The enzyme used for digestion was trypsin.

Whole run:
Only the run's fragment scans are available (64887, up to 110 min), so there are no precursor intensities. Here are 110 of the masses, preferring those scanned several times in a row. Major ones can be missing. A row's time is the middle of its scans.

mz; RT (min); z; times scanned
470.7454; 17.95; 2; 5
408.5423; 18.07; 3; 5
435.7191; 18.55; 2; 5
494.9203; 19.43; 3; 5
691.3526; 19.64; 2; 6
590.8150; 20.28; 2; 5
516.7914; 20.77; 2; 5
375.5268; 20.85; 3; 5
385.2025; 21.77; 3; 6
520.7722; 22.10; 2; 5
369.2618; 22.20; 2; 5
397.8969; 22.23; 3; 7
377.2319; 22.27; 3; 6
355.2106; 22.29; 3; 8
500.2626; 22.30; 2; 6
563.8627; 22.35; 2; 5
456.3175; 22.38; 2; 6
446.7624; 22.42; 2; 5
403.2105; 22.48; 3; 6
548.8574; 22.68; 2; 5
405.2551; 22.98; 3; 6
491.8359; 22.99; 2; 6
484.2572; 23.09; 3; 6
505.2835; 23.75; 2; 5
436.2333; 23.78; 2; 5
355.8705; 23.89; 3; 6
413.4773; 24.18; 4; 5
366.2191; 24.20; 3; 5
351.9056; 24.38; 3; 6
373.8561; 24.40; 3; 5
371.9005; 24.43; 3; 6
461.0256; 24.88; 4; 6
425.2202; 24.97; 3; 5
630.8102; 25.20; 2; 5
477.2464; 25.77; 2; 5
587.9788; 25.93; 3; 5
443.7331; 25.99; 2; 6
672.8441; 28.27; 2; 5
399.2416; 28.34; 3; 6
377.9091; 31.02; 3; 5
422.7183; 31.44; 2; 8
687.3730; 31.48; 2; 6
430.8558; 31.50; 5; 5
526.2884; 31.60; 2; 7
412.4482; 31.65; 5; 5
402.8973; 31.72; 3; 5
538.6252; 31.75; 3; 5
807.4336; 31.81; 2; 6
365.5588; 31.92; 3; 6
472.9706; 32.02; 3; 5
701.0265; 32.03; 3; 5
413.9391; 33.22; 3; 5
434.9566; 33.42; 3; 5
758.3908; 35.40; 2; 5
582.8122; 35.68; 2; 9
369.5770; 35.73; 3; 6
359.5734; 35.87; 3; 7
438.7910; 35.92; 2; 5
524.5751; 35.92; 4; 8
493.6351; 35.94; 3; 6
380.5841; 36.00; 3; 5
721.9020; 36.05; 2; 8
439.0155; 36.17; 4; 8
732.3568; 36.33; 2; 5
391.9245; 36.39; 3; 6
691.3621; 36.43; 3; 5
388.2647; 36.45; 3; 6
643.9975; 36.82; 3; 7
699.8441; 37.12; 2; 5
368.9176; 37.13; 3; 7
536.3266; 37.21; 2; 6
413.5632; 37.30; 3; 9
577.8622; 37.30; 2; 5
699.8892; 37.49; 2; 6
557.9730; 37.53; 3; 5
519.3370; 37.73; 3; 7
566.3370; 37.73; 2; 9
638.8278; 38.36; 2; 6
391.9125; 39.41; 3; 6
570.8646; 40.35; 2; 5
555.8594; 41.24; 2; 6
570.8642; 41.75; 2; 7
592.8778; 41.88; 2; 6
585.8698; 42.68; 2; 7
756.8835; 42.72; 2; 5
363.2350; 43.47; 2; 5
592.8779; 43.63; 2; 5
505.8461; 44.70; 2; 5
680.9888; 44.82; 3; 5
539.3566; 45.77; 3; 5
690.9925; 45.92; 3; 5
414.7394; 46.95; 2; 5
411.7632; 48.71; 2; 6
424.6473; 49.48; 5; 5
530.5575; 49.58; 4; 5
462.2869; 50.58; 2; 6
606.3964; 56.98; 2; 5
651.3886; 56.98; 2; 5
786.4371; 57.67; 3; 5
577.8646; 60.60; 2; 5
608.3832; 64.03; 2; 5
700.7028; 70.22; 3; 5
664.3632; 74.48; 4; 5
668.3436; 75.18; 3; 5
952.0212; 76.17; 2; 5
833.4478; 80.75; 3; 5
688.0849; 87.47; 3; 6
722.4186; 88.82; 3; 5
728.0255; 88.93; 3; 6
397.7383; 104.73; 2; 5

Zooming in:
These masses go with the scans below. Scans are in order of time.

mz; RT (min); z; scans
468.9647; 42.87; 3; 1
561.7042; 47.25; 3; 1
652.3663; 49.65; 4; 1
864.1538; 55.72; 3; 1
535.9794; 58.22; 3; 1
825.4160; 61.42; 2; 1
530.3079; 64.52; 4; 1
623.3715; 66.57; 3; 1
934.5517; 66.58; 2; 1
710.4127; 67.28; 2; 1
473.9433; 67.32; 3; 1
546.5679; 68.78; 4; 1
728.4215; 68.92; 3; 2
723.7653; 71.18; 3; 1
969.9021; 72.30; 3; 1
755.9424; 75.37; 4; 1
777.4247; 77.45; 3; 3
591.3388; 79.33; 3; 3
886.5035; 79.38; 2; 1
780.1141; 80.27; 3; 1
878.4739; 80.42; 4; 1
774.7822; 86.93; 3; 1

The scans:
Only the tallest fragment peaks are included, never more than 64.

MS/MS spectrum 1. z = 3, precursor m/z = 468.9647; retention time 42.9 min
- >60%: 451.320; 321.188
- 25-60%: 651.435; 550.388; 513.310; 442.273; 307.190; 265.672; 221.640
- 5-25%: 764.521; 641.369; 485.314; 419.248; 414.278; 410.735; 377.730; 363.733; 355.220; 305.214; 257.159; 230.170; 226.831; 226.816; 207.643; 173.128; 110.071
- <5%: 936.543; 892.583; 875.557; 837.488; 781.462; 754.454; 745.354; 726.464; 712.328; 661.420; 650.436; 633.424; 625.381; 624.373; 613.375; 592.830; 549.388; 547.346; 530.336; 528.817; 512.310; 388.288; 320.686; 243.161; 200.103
Candidate: [+304.2071]-HAQLTVK[+304.2071] - very high, 99%
Matched peaks: 110.071: imm(H) | 200.103: AQ internal | 221.640: b1++ | 257.159: b2++ | 305.214: whole tag | 321.188: b3++ | 377.730: b4++ | 414.278: a1+ | 419.248: b5-H2O++ | 442.273: b1+ | 451.320: y1+ | 485.314: a2+ | 513.310: b2+ | 550.388: y2+ | 613.375: a3+ | 633.424: y3-H2O+ | 641.369: b3+ | 651.435: y3+ | 754.454: b4+ | 764.521: y4+ | 837.488: b5-H2O+ | 875.557: y5-NH3+ | 892.583: y5+

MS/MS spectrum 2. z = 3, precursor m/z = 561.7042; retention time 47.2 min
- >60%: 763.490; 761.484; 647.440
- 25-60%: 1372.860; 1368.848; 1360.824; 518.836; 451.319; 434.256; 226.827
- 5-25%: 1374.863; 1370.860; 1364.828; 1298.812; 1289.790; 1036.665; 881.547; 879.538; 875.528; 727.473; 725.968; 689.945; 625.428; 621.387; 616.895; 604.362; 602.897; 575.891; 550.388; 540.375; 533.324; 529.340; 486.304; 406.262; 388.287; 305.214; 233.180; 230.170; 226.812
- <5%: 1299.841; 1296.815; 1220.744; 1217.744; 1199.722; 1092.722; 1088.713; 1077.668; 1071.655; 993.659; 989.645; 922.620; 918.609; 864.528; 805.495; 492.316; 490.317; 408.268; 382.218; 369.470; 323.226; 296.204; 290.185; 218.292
Candidate: [+304.2071]-EVAK[+304.2071]PVK[+304.2071] - very high, 99%
Matched peaks: 305.214: whole tag | 406.262: a1+ | 434.256: b1+ | 451.319: y1+ | 518.836: b4++ | 533.324: b2+ | 540.375: y4++ | 550.388: y2+ | 575.891: y5++ | 604.362: b3+ | 616.895: b6++ | 625.428: y6++ | 647.440: y3+ | 1036.665: b4+

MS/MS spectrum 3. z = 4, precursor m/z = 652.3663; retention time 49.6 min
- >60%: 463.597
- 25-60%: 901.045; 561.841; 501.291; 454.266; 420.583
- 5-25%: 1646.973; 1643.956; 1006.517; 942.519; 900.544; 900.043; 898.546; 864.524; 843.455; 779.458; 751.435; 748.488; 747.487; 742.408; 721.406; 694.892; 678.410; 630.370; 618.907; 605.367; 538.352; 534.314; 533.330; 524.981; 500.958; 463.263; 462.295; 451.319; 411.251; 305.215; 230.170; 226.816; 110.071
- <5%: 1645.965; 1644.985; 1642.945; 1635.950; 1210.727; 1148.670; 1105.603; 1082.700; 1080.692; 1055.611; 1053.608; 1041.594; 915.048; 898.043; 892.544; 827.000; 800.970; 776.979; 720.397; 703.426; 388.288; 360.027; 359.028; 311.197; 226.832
Candidate: [+304.2071]-AK[+304.2071]DAAGHELVYTGM[+15.9949]SK[+304.2071] - very high, 99%
Matched peaks: 110.071: imm(H) | 305.215: whole tag | 420.583: b7+++ | 451.319: y1+ | 462.295: b3++ | 463.597: b8+++ | 501.291: b9+++ | 533.330: b5++ | 534.314: b10+++ | 538.352: y2+ | 561.841: b6++ | 630.370: b7++ | 678.410: y4-CH4SO+ | 694.892: b8++ | 742.408: y4+ | 751.435: b9++ | 779.458: y5-CH4SO+ | 800.970: b10++ | 843.455: y5+ | 942.519: y6-CH4SO+ | 1006.517: y6+ | 1041.594: y7-CH4SO+

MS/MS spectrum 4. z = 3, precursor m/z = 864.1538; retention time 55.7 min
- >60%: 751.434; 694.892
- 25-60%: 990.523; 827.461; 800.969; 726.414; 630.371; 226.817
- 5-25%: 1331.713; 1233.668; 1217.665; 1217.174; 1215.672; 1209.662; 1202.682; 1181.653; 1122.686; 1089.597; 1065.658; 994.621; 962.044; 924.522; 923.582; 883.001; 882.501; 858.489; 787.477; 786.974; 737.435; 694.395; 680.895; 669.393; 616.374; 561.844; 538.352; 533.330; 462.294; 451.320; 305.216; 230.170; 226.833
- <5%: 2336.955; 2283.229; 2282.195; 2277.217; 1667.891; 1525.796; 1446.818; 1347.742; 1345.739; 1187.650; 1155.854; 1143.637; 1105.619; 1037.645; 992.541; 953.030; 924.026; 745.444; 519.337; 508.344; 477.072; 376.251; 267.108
Against scan 3, the neutral mass is about 16.00 Da lighter. Recurring here: that scan's b5++, b6++, b7++, b8++, b9++, b10++, y1+ and y2+. Shifted by that mass: that scan's y4+ to 726.414, y5+ to 827.461, y6+ to 990.523.
Candidate: [+304.2071]-AK[+304.2071]DAAGHELVYTGMSK[+304.2071] - very high, 99%
Matched peaks: 267.108: HE internal | 305.216: whole tag | 376.251: b1+ | 451.320: y1+ | 462.294: b3++ | 533.330: b5++ | 538.352: y2+ | 561.844: b6++ | 630.371: b7++ | 669.393: y3+ | 694.892: b8++ | 726.414: y4+ | 751.434: b9++ | 800.969: b10++ | 827.461: y5+ | 882.501: b11++ | 883.001: b11++ M+1 | 923.582: b3+ | 924.026: b12-H2O++ | 924.522: b12-NH3++ | 953.030: b13-NH3++ | 990.523: y6+ | 994.621: b4+ | 1065.658: b5+ | 1089.597: y7+ | 1122.686: b6+ | 1202.682: y8+ | 1331.713: y9+ | 1525.796: y11+ | 1667.891: y13+

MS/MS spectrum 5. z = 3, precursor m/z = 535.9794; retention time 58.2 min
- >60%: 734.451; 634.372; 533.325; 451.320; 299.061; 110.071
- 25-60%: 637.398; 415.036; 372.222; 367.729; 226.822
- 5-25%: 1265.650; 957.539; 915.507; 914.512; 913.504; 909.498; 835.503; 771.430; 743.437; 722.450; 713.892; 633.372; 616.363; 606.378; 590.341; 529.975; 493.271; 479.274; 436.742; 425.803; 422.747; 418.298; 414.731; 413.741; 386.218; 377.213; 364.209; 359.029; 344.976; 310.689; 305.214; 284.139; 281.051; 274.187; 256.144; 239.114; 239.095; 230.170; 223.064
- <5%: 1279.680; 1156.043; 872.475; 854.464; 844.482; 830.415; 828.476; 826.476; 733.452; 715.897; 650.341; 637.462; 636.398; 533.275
Candidate: [+304.2071]-IDTHTPWK[+304.2071] - very high, 99%
Matched peaks: 110.071: imm(H) | 239.114: TH internal | 256.144: PW-CO internal | 284.139: PW internal | 305.214: whole tag | 310.689: y2-NH3++ | 367.729: y3++ | 377.213: b4-H2O++ | 386.218: b4++ | 418.298: b1+ | 436.742: b5++ | 451.320: y1+ | 529.975: precursor-H2O+++ | 533.325: b2+ | 606.378: a3+ | 616.363: b3-H2O+ | 634.372: b3+ | 637.398: y2+ | 734.451: y3+ | 743.437: a4+ | 771.430: b4+ | 835.503: y4+ | 844.482: a5+ | 854.464: b5-H2O+ | 872.475: b5+

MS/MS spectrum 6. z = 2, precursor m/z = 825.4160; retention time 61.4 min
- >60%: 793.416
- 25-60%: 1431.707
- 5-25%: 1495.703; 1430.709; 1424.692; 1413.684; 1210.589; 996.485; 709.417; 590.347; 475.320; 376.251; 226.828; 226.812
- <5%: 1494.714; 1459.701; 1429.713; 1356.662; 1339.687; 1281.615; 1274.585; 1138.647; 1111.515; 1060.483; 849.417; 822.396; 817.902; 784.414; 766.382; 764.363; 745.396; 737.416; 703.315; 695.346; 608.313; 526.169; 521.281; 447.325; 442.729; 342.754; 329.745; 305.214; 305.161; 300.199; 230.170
Candidate: [+304.2071]-AVDFM[+15.9949]ASSQAFR - high, 90%
Matched peaks: 305.161: y2-NH3+ | 305.214: whole tag | 376.251: b1+ | 447.325: a2+ | 475.320: b2+ | 521.281: y4+ | 590.347: b3+ | 608.313: y5+ | 695.346: y6+ | 709.417: a4+ | 737.416: b4+ | 766.382: y7+ | 793.416: precursor-CH4SO++ | 849.417: y8-CH4SO+ | 996.485: y9-CH4SO+ | 1060.483: y9+ | 1111.515: y10-CH4SO+ | 1210.589: y11-CH4SO+ | 1274.585: y11+

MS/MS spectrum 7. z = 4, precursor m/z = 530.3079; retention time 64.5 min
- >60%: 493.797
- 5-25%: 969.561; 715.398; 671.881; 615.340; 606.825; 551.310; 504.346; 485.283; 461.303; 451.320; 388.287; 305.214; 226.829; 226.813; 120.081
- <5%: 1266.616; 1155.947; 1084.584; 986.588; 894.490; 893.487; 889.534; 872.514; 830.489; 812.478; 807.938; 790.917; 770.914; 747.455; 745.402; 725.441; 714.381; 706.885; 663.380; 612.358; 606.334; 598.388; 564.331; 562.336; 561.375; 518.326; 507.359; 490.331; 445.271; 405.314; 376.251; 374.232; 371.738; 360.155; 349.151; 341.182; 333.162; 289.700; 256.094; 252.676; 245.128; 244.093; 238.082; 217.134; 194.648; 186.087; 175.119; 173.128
Candidate: AK[+304.2071]GQSLQDPFLNALRR - very high, 99%
Matched peaks: 120.081: imm(F) | 175.119: y1+ | 186.087: GQ internal | 217.134: PF-CO internal | 244.093: QD internal | 245.128: PF internal | 252.676: b2++ | 305.214: whole tag | 360.155: DPF internal | 371.738: y6++ | 445.271: b6++ | 485.283: y8-NH3++ | 490.331: K[+304.2071]G internal | 493.797: y8++ | 504.346: b2+ | 551.310: y9++ | 606.334: b9-H2O++ | 606.825: b9-NH3++ | 612.358: y5-NH3+ | 615.340: b9++ | 671.881: y11++ | 706.885: y12-NH3++ | 715.398: y12++ | 725.441: y6-NH3+ | 770.914: y13-NH3++ | 807.938: y14++ | 872.514: b6-NH3+ | 889.534: b6+ | 969.561: y8-NH3+ | 986.588: y8+ | 1084.584: y9-NH3+

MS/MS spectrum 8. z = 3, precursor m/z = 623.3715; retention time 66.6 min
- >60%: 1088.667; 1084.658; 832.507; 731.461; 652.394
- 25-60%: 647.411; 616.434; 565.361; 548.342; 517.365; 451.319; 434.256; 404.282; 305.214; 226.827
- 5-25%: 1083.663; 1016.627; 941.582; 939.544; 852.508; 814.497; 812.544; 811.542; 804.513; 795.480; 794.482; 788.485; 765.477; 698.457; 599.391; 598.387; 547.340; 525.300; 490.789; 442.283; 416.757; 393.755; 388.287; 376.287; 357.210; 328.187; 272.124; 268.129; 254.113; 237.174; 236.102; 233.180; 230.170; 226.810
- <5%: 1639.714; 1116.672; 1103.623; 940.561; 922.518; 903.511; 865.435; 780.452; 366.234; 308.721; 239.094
Candidate: [+304.2071]-VLVDTPSSLSNK[+304.2071] - very high, 99%
Matched peaks: 254.113: PSS-H2O internal | 272.124: PSS internal | 305.214: whole tag | 328.187: LVD internal | 376.287: a1+ | 404.282: b1+ | 451.319: y1+ | 517.365: b2+ | 565.361: y2+ | 616.434: b3+ | 652.394: y3+ | 731.461: b4+ | 765.477: y4+ | 804.513: a5+ | 814.497: b5-H2O+ | 832.507: b5+ | 852.508: y5+ | 922.518: y6-NH3+ | 939.544: y6+ | 1103.623: b8+

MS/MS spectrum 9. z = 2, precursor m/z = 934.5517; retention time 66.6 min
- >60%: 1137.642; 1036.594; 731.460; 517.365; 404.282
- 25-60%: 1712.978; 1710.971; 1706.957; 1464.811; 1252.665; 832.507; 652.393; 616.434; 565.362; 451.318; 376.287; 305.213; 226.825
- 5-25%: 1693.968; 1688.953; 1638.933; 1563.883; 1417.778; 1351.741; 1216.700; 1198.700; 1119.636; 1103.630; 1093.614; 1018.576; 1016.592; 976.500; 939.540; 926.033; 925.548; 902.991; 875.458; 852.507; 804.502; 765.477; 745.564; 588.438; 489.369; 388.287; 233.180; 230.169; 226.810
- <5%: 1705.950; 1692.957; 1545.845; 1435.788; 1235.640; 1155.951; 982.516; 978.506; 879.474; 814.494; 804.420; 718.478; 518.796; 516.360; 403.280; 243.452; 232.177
Same neutral mass as scan 8, at another charge and at about the same time. Shared peaks include scan 8's b5+, b8+, y1+, y2+, y3+, y4+, y5+ and y6+.
Candidate: [+304.2071]-VLVDTPSSLSNK[+304.2071] - very high, 99%
Matched peaks: 305.213: whole tag | 376.287: a1+ | 404.282: b1+ | 451.318: y1+ | 489.369: a2+ | 517.365: b2+ | 518.796: y7++ | 565.362: y2+ | 588.438: a3+ | 616.434: b3+ | 652.393: y3+ | 731.460: b4+ | 765.477: y4+ | 814.494: b5-H2O+ | 832.507: b5+ | 852.507: y5+ | 925.548: precursor-H2O++ | 926.033: precursor-NH3++ | 939.540: y6+ | 1016.592: b7+ | 1018.576: y7-H2O+ | 1036.594: y7+ | 1103.630: b8+ | 1119.636: y8-H2O+ | 1137.642: y8+ | 1198.700: b9-H2O+ | 1216.700: b9+ | 1235.640: y9-NH3+ | 1252.665: y9+ | 1351.741: y10+ | 1417.778: b11+ | 1464.811: y11+

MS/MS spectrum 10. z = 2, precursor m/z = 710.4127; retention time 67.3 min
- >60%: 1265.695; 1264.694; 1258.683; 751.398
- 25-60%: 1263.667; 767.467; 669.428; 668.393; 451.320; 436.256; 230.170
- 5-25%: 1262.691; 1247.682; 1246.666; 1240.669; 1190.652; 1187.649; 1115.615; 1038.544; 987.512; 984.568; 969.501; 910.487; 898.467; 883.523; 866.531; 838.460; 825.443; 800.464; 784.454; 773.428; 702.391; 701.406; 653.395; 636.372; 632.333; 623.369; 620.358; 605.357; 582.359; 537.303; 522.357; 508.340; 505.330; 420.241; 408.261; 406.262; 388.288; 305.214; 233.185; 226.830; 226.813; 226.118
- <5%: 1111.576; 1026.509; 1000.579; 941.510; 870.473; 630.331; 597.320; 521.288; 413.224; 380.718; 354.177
Candidate: [+304.2071]-MTVDFAK[+304.2071] - very high, 99%
Matched peaks: 305.214: whole tag | 408.261: a1+ | 436.256: b1+ | 451.320: y1+ | 505.330: y2-NH3+ | 522.357: y2+ | 537.303: b2+ | 636.372: b3+ | 669.428: y3+ | 701.406: precursor-H2O++ | 751.398: b4+ | 784.454: y4+ | 870.473: a5+ | 883.523: y5+ | 898.467: b5+ | 941.510: a6+ | 969.501: b6+ | 984.568: y6+
Probable second peptide in the scan: [+304.2071]-TVYVVPQQHAWIVER, 3+, precursor 710.40. Ions: 668.393: b3+ | 702.391: y5+ | 767.467: b4+ | 773.428: y6+ | 866.531: b5+ | 910.487: y7+ | 1038.544: y8+ | 1263.667: y10+

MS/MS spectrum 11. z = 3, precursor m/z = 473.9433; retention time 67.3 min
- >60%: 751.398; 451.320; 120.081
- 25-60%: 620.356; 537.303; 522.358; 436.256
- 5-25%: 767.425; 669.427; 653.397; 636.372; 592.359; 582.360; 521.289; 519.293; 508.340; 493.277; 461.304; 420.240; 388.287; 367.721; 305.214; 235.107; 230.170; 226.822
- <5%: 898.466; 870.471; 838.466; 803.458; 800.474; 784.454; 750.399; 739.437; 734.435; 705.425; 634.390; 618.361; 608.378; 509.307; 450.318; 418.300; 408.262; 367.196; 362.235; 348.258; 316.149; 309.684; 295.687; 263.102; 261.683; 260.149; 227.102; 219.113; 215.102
The same neutral mass as scan 10, at another charge and at about the same time. Shared peaks include scan 10's b2+, b3+, b4+, b5+, y1+, y2+, y3+ and y4+.
Candidate: [+304.2071]-MTVDFAK[+304.2071] - very high, 98%
Matched peaks: 120.081: imm(F) | 215.102: VD internal | 219.113: FA internal | 235.107: DF-CO internal | 261.683: y2++ | 263.102: DF internal | 305.214: whole tag | 316.149: TVD internal | 408.262: a1+ | 436.256: b1+ | 451.320: y1+ | 509.307: a2+ | 519.293: b2-H2O+ | 522.358: y2+ | 537.303: b2+ | 608.378: a3+ | 618.361: b3-H2O+ | 636.372: b3+ | 669.427: y3+ | 751.398: b4+ | 767.425: y4-NH3+ | 784.454: y4+ | 870.471: a5+ | 898.466: b5+

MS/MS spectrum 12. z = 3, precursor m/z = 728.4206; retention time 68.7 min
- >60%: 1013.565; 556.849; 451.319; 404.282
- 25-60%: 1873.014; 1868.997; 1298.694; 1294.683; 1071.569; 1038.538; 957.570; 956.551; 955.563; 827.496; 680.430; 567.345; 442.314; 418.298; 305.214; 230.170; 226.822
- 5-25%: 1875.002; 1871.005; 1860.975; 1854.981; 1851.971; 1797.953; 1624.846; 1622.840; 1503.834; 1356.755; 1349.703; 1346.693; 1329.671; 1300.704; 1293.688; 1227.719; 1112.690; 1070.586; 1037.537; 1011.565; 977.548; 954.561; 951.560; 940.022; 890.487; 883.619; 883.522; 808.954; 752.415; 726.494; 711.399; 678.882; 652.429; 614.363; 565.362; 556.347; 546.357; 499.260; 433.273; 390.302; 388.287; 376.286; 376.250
Candidate: [+304.2071]-VYIFEN[+0.9840]GGDK[+304.2071]K[+304.2071] - very high, 99%
Matched peaks: 305.214: whole tag | 376.286: a1+ | 404.282: b1+ | 442.314: y2++ | 451.319: y1+ | 556.849: y5++ | 567.345: b2+ | 614.363: y6++ | 652.429: a3+ | 678.882: y7++ | 680.430: b3+ | 752.415: y8++ | 808.954: y9++ | 827.496: b4+ | 883.619: y2+ | 890.487: y10++ | 1071.569: b6+ | 1112.690: y5+ | 1227.719: y6+ | 1356.755: y7+ | 1503.834: y8+

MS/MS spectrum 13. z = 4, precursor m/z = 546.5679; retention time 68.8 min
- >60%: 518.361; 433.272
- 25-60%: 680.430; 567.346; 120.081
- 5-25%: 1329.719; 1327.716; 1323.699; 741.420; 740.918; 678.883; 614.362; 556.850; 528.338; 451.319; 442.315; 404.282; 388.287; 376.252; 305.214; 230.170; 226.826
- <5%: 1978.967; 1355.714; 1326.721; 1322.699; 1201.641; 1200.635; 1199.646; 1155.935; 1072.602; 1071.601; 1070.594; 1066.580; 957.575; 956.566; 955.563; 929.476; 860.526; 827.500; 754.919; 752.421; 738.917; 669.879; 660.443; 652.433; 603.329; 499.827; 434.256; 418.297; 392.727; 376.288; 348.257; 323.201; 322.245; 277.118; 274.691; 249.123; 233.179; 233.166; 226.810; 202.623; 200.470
Same neutral mass as scan 12, in a different charge state and at about the same time. The peaks in common include scan 12's b3+, b4+, y1+, y2++, y5++, y6++, y7++ and y8++.
Candidate: [+304.2071]-VYIFEN[+0.9840]GGDK[+304.2071]K[+304.2071] - very high, 99%
Matched peaks: 120.081: imm(F) | 305.214: whole tag | 376.288: a1+ | 404.282: b1+ | 442.315: y2++ | 451.319: y1+ | 499.827: y3++ | 528.338: y4++ | 556.850: y5++ | 567.346: b2+ | 614.362: y6++ | 652.433: a3+ | 669.879: y7-H2O++ | 678.883: y7++ | 680.430: b3+ | 752.421: y8++ | 827.500: b4+

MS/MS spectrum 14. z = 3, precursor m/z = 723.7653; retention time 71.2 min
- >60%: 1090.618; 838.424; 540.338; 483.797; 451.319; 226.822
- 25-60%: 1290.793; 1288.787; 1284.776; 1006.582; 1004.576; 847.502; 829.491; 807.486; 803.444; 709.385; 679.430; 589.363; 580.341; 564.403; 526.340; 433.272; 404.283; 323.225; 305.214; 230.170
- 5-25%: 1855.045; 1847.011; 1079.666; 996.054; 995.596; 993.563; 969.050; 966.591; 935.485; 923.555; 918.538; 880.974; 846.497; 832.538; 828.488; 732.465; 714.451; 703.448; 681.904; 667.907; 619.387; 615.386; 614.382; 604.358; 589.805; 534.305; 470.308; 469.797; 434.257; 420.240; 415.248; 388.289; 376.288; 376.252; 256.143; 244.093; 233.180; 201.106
Candidate: [+304.2071]-DK[+304.2071]NLPWQDLK[+304.2071] - very high, 99%
Matched peaks: 305.214: whole tag | 420.240: b1+ | 451.319: y1+ | 483.797: b3++ | 540.338: b4++ | 564.403: y2+ | 679.430: y3+ | 681.904: b6++ | 803.444: b8++ | 807.486: y4+ | 966.591: b3+ | 993.563: y5+ | 1079.666: b4+ | 1090.618: y6+

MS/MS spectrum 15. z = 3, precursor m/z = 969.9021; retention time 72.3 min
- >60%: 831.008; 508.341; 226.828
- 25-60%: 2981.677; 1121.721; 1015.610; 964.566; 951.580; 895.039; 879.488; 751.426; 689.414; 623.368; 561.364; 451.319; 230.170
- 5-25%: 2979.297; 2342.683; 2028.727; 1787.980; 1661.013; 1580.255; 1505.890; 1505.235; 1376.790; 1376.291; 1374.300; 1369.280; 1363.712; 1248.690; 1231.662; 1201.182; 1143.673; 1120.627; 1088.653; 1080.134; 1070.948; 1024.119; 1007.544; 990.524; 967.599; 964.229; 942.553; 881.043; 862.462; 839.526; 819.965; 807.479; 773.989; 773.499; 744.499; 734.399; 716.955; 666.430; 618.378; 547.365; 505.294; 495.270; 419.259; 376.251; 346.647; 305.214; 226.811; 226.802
Candidate: [+304.2071]-AELAK[+304.2071]PLTLDQLQQQNGK[+304.2071] - high, 90%
Matched peaks: 305.214: whole tag | 376.251: b1+ | 451.319: y1+ | 495.270: y6-NH3++ | 505.294: b2+ | 508.341: y2+ | 561.364: b5++ | 618.378: b3+ | 666.430: b7++ | 689.414: b4+ | 716.955: b8++ | 744.499: K[+304.2071]PLT internal | 773.499: b9++ | 831.008: b10++ | 895.039: b11++ | 951.580: b12++ | 964.229: precursor-NH3+++ | 964.566: precursor-NH3+++ M+1 | 1015.610: b13++ | 1121.721: b5+ | 1143.673: b15++ | 1661.013: b10+

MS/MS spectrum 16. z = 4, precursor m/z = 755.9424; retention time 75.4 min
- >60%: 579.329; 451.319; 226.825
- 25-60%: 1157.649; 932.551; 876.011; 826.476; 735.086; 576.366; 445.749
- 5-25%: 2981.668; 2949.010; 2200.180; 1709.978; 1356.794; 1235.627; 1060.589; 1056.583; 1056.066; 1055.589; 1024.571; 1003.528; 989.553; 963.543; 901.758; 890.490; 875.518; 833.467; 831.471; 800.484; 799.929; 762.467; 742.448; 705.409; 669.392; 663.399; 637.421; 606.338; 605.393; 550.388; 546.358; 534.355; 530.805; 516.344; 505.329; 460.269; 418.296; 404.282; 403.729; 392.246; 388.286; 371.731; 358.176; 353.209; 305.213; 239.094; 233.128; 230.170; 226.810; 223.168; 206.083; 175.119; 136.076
Candidate: [+304.2071]-SLAEQGVTK[+304.2071]EVIPPYYSVK[+304.2071] - very high, 99%
Matched peaks: 136.076: imm(Y) | 305.213: whole tag | 358.176: PPY internal | 392.246: b1+ | 451.319: y1+ | 505.329: b2+ | 516.344: TK[+304.2071]-H2O internal | 530.805: y6++ | 534.355: TK[+304.2071] internal | 550.388: y2+ | 576.366: b3+ | 579.329: y7++ | 637.421: y3+ | 663.399: TK[+304.2071]E internal | 705.409: b4+ | 762.467: VTK[+304.2071]E internal | 800.484: y4+ | 826.476: b10++ | 833.467: b5+ | 876.011: b11++ | 890.490: b6+ | 932.551: b12++ | 963.543: y5+ | 989.553: b7+ | 1060.589: y6+ | 1157.649: y7+

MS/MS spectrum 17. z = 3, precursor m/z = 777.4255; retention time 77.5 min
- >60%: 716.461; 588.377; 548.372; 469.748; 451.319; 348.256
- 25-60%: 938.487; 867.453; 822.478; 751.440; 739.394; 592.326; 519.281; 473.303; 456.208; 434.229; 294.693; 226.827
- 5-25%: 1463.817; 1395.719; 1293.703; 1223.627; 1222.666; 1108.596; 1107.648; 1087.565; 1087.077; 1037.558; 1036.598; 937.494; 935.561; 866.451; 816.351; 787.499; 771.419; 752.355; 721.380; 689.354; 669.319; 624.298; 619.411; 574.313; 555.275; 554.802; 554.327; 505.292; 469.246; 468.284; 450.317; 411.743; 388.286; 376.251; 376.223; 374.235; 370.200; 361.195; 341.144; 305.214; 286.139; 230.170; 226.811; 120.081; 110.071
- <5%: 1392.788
Candidate: [+304.2071]-AESFQAVADATLAYHK[+304.2071] - very high, 99%
Matched peaks: 110.071: imm(H) | 120.081: imm(F) | 286.139: VAD internal | 294.693: y2++ | 305.214: whole tag | 348.256: a1+ | 376.223: y3++ | 376.251: b1+ | 411.743: y4++ | 451.319: y1+ | 468.284: y5++ | 505.292: b2+ | 554.327: y7++ | 574.313: b3-H2O+ | 588.377: y2+ | 592.326: b3+ | 721.380: b4-H2O+ | 739.394: b4+ | 751.440: y3+ | 771.419: precursor-H2O+++ | 822.478: y4+ | 867.453: b5+ | 935.561: y5+ | 938.487: b6+ | 1037.558: b7+ | 1107.648: y7+ | 1108.596: b8+ | 1222.666: y8+ | 1223.627: b9+ | 1293.703: y9+ | 1392.788: y10+ | 1463.817: y11+

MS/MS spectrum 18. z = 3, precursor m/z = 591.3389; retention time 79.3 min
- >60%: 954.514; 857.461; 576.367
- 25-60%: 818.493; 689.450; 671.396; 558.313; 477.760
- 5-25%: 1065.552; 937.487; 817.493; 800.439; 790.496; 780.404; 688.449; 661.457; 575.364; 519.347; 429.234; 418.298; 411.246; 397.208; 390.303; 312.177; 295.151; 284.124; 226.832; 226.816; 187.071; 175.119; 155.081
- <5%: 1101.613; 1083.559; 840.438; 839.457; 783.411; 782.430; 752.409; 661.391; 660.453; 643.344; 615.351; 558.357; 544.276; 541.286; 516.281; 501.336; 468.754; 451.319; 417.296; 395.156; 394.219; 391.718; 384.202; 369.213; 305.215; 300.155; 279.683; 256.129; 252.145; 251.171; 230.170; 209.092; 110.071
Candidate: [+304.2071]-LTGLEPGELFVHR - very high, 99%
Matched peaks: 110.071: imm(H) | 155.081: PG internal | 175.119: y1+ | 187.071: GE internal | 284.124: EPG internal | 295.151: y2-NH3+ | 300.155: GLE internal | 305.215: whole tag | 312.177: y2+ | 384.202: FVH internal | 390.303: a1+ | 391.718: y6-H2O++ | 394.219: y3-NH3+ | 397.208: GLEP internal | 411.246: y3+ | 418.298: b1+ | 429.234: y7++ | 468.754: y8-H2O++ | 477.760: y8++ | 501.336: b2-H2O+ | 519.347: b2+ | 541.286: y4-NH3+ | 544.276: PGELF internal | 558.313: y4+ | 558.357: b3-H2O+ | 576.367: b3+ | 643.344: PGELFV internal | 661.457: a4+ | 671.396: y5+ | 689.450: b4+ | 782.430: y6-H2O+ | 783.411: y6-NH3+ | 790.496: a5+ | 800.439: y6+ | 818.493: b5+ | 839.457: y7-H2O+ | 840.438: y7-NH3+ | 857.461: y7+ | 937.487: y8-NH3+ | 954.514: y8+ | 1065.552: y9-H2O+ | 1083.559: y9+ | 1101.613: b8+

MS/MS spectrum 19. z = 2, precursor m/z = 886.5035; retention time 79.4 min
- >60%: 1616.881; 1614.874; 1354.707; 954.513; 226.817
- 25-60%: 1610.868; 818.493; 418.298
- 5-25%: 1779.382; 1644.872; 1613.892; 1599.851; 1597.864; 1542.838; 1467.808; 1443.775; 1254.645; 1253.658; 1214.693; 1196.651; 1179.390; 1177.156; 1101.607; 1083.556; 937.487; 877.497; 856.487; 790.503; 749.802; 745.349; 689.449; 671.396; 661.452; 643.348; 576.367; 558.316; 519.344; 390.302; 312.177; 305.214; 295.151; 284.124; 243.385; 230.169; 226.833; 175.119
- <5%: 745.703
The same neutral mass as scan 18, in a different charge state and at about the same time. Recurring here: that scan's b5+, b8+, y1+, y2+, y4+, y5+, y8+ and y9+.
Candidate: [+304.2071]-LTGLEPGELFVHR - very high, 99%
Matched peaks: 175.119: y1+ | 284.124: EPG internal | 295.151: y2-NH3+ | 305.214: whole tag | 312.177: y2+ | 390.302: a1+ | 418.298: b1+ | 519.344: b2+ | 558.316: y4+ | 576.367: b3+ | 643.348: PGELFV internal | 661.452: a4+ | 671.396: y5+ | 689.449: b4+ | 790.503: a5+ | 818.493: b5+ | 877.497: precursor-H2O++ | 937.487: y8-NH3+ | 954.513: y8+ | 1083.556: y9+ | 1101.607: b8+ | 1214.693: b9+ | 1253.658: y11+ | 1354.707: y12+

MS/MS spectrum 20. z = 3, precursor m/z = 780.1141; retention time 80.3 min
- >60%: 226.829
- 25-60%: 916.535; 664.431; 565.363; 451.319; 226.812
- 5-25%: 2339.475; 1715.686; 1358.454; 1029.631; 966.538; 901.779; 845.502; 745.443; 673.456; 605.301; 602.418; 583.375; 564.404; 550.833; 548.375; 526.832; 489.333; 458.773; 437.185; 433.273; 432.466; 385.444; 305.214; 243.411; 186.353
Candidate: [+304.2071]-LAIAGDAIAIDM[+15.9949]AQVNK[+304.2071] - very high, 99%
Matched peaks: 305.214: whole tag | 451.319: y1+ | 489.333: b2+ | 565.363: y2+ | 602.418: b3+ | 664.431: y3+ | 673.456: b4+ | 845.502: b6+ | 916.535: b7+ | 1029.631: b8+

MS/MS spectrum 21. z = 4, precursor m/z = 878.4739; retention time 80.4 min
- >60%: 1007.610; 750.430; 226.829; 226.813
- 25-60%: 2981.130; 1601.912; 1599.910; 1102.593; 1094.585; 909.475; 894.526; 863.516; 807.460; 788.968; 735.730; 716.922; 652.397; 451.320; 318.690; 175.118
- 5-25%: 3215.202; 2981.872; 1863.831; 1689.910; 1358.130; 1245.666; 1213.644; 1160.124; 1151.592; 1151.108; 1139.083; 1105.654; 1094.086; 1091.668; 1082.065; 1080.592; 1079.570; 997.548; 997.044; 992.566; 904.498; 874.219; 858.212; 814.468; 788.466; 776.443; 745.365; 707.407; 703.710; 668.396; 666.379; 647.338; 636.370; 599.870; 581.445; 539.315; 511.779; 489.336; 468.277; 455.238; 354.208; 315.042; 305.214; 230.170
Candidate: [+304.2071]-AIM[+15.9949]ASDLGLNPNSAGSDIRVPLPPLTEERR with an M+1 precursor - high, 90%
Matched peaks: 175.118: y1+ | 305.214: whole tag | 489.336: b2+ | 636.370: b3+ | 707.407: b4+ | 788.466: y13++ | 788.968: y13++ M+1 | 909.475: b6+ | 997.044: y18++ | 997.548: y8+ | 1079.570: b8+ | 1094.086: y20-NH3++ | 1094.585: y20-NH3++ M+1 | 1102.593: y20++ | 1151.108: y21-NH3++

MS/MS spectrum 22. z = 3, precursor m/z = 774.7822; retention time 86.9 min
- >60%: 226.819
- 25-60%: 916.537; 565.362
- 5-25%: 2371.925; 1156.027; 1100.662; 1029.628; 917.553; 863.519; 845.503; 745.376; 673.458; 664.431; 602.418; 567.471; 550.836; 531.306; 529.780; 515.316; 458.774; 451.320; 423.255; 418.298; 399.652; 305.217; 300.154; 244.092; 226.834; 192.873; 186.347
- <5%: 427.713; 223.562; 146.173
Relative to scan 20, this peptide measures about 16.00 Da lighter. Shared peaks include scan 20's b3+, b4+, b6+, b7+, b8+, y1+, y2+ and y3+.
Candidate: [+304.2071]-LAIAGDAIAIDMAQVNK[+304.2071] - very high, 99%
Matched peaks: 244.092: AGD internal | 300.154: DAI internal | 305.217: whole tag | 418.298: b1+ | 451.320: y1+ | 565.362: y2+ | 602.418: b3+ | 664.431: y3+ | 673.458: b4+ | 845.503: b6+ | 863.519: y5+ | 916.537: b7+ | 1029.628: b8+ | 1100.662: b9+

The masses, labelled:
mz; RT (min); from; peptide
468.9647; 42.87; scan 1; [+304.2071]-HAQLTVK[+304.2071]
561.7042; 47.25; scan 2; [+304.2071]-EVAK[+304.2071]PVK[+304.2071]
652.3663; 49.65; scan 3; [+304.2071]-AK[+304.2071]DAAGHELVYTGM[+15.9949]SK[+304.2071]
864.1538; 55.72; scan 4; [+304.2071]-AK[+304.2071]DAAGHELVYTGMSK[+304.2071]
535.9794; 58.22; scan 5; [+304.2071]-IDTHTPWK[+304.2071]
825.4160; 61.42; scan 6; [+304.2071]-AVDFM[+15.9949]ASSQAFR
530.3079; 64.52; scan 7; AK[+304.2071]GQSLQDPFLNALRR
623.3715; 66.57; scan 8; [+304.2071]-VLVDTPSSLSNK[+304.2071]
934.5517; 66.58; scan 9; [+304.2071]-VLVDTPSSLSNK[+304.2071]
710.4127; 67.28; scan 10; [+304.2071]-MTVDFAK[+304.2071]
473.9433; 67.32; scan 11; [+304.2071]-MTVDFAK[+304.2071]
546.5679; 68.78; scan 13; [+304.2071]-VYIFEN[+0.9840]GGDK[+304.2071]K[+304.2071]
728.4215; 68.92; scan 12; [+304.2071]-VYIFEN[+0.9840]GGDK[+304.2071]K[+304.2071]
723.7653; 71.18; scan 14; [+304.2071]-DK[+304.2071]NLPWQDLK[+304.2071]
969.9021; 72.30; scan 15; [+304.2071]-AELAK[+304.2071]PLTLDQLQQQNGK[+304.2071]
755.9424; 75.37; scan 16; [+304.2071]-SLAEQGVTK[+304.2071]EVIPPYYSVK[+304.2071]
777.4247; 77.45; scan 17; [+304.2071]-AESFQAVADATLAYHK[+304.2071]
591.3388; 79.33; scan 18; [+304.2071]-LTGLEPGELFVHR
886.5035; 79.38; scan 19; [+304.2071]-LTGLEPGELFVHR
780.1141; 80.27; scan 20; [+304.2071]-LAIAGDAIAIDM[+15.9949]AQVNK[+304.2071]
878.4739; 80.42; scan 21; [+304.2071]-AIM[+15.9949]ASDLGLNPNSAGSDIRVPLPPLTEERR with an M+1 precursor
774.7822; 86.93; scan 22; [+304.2071]-LAIAGDAIAIDMAQVNK[+304.2071]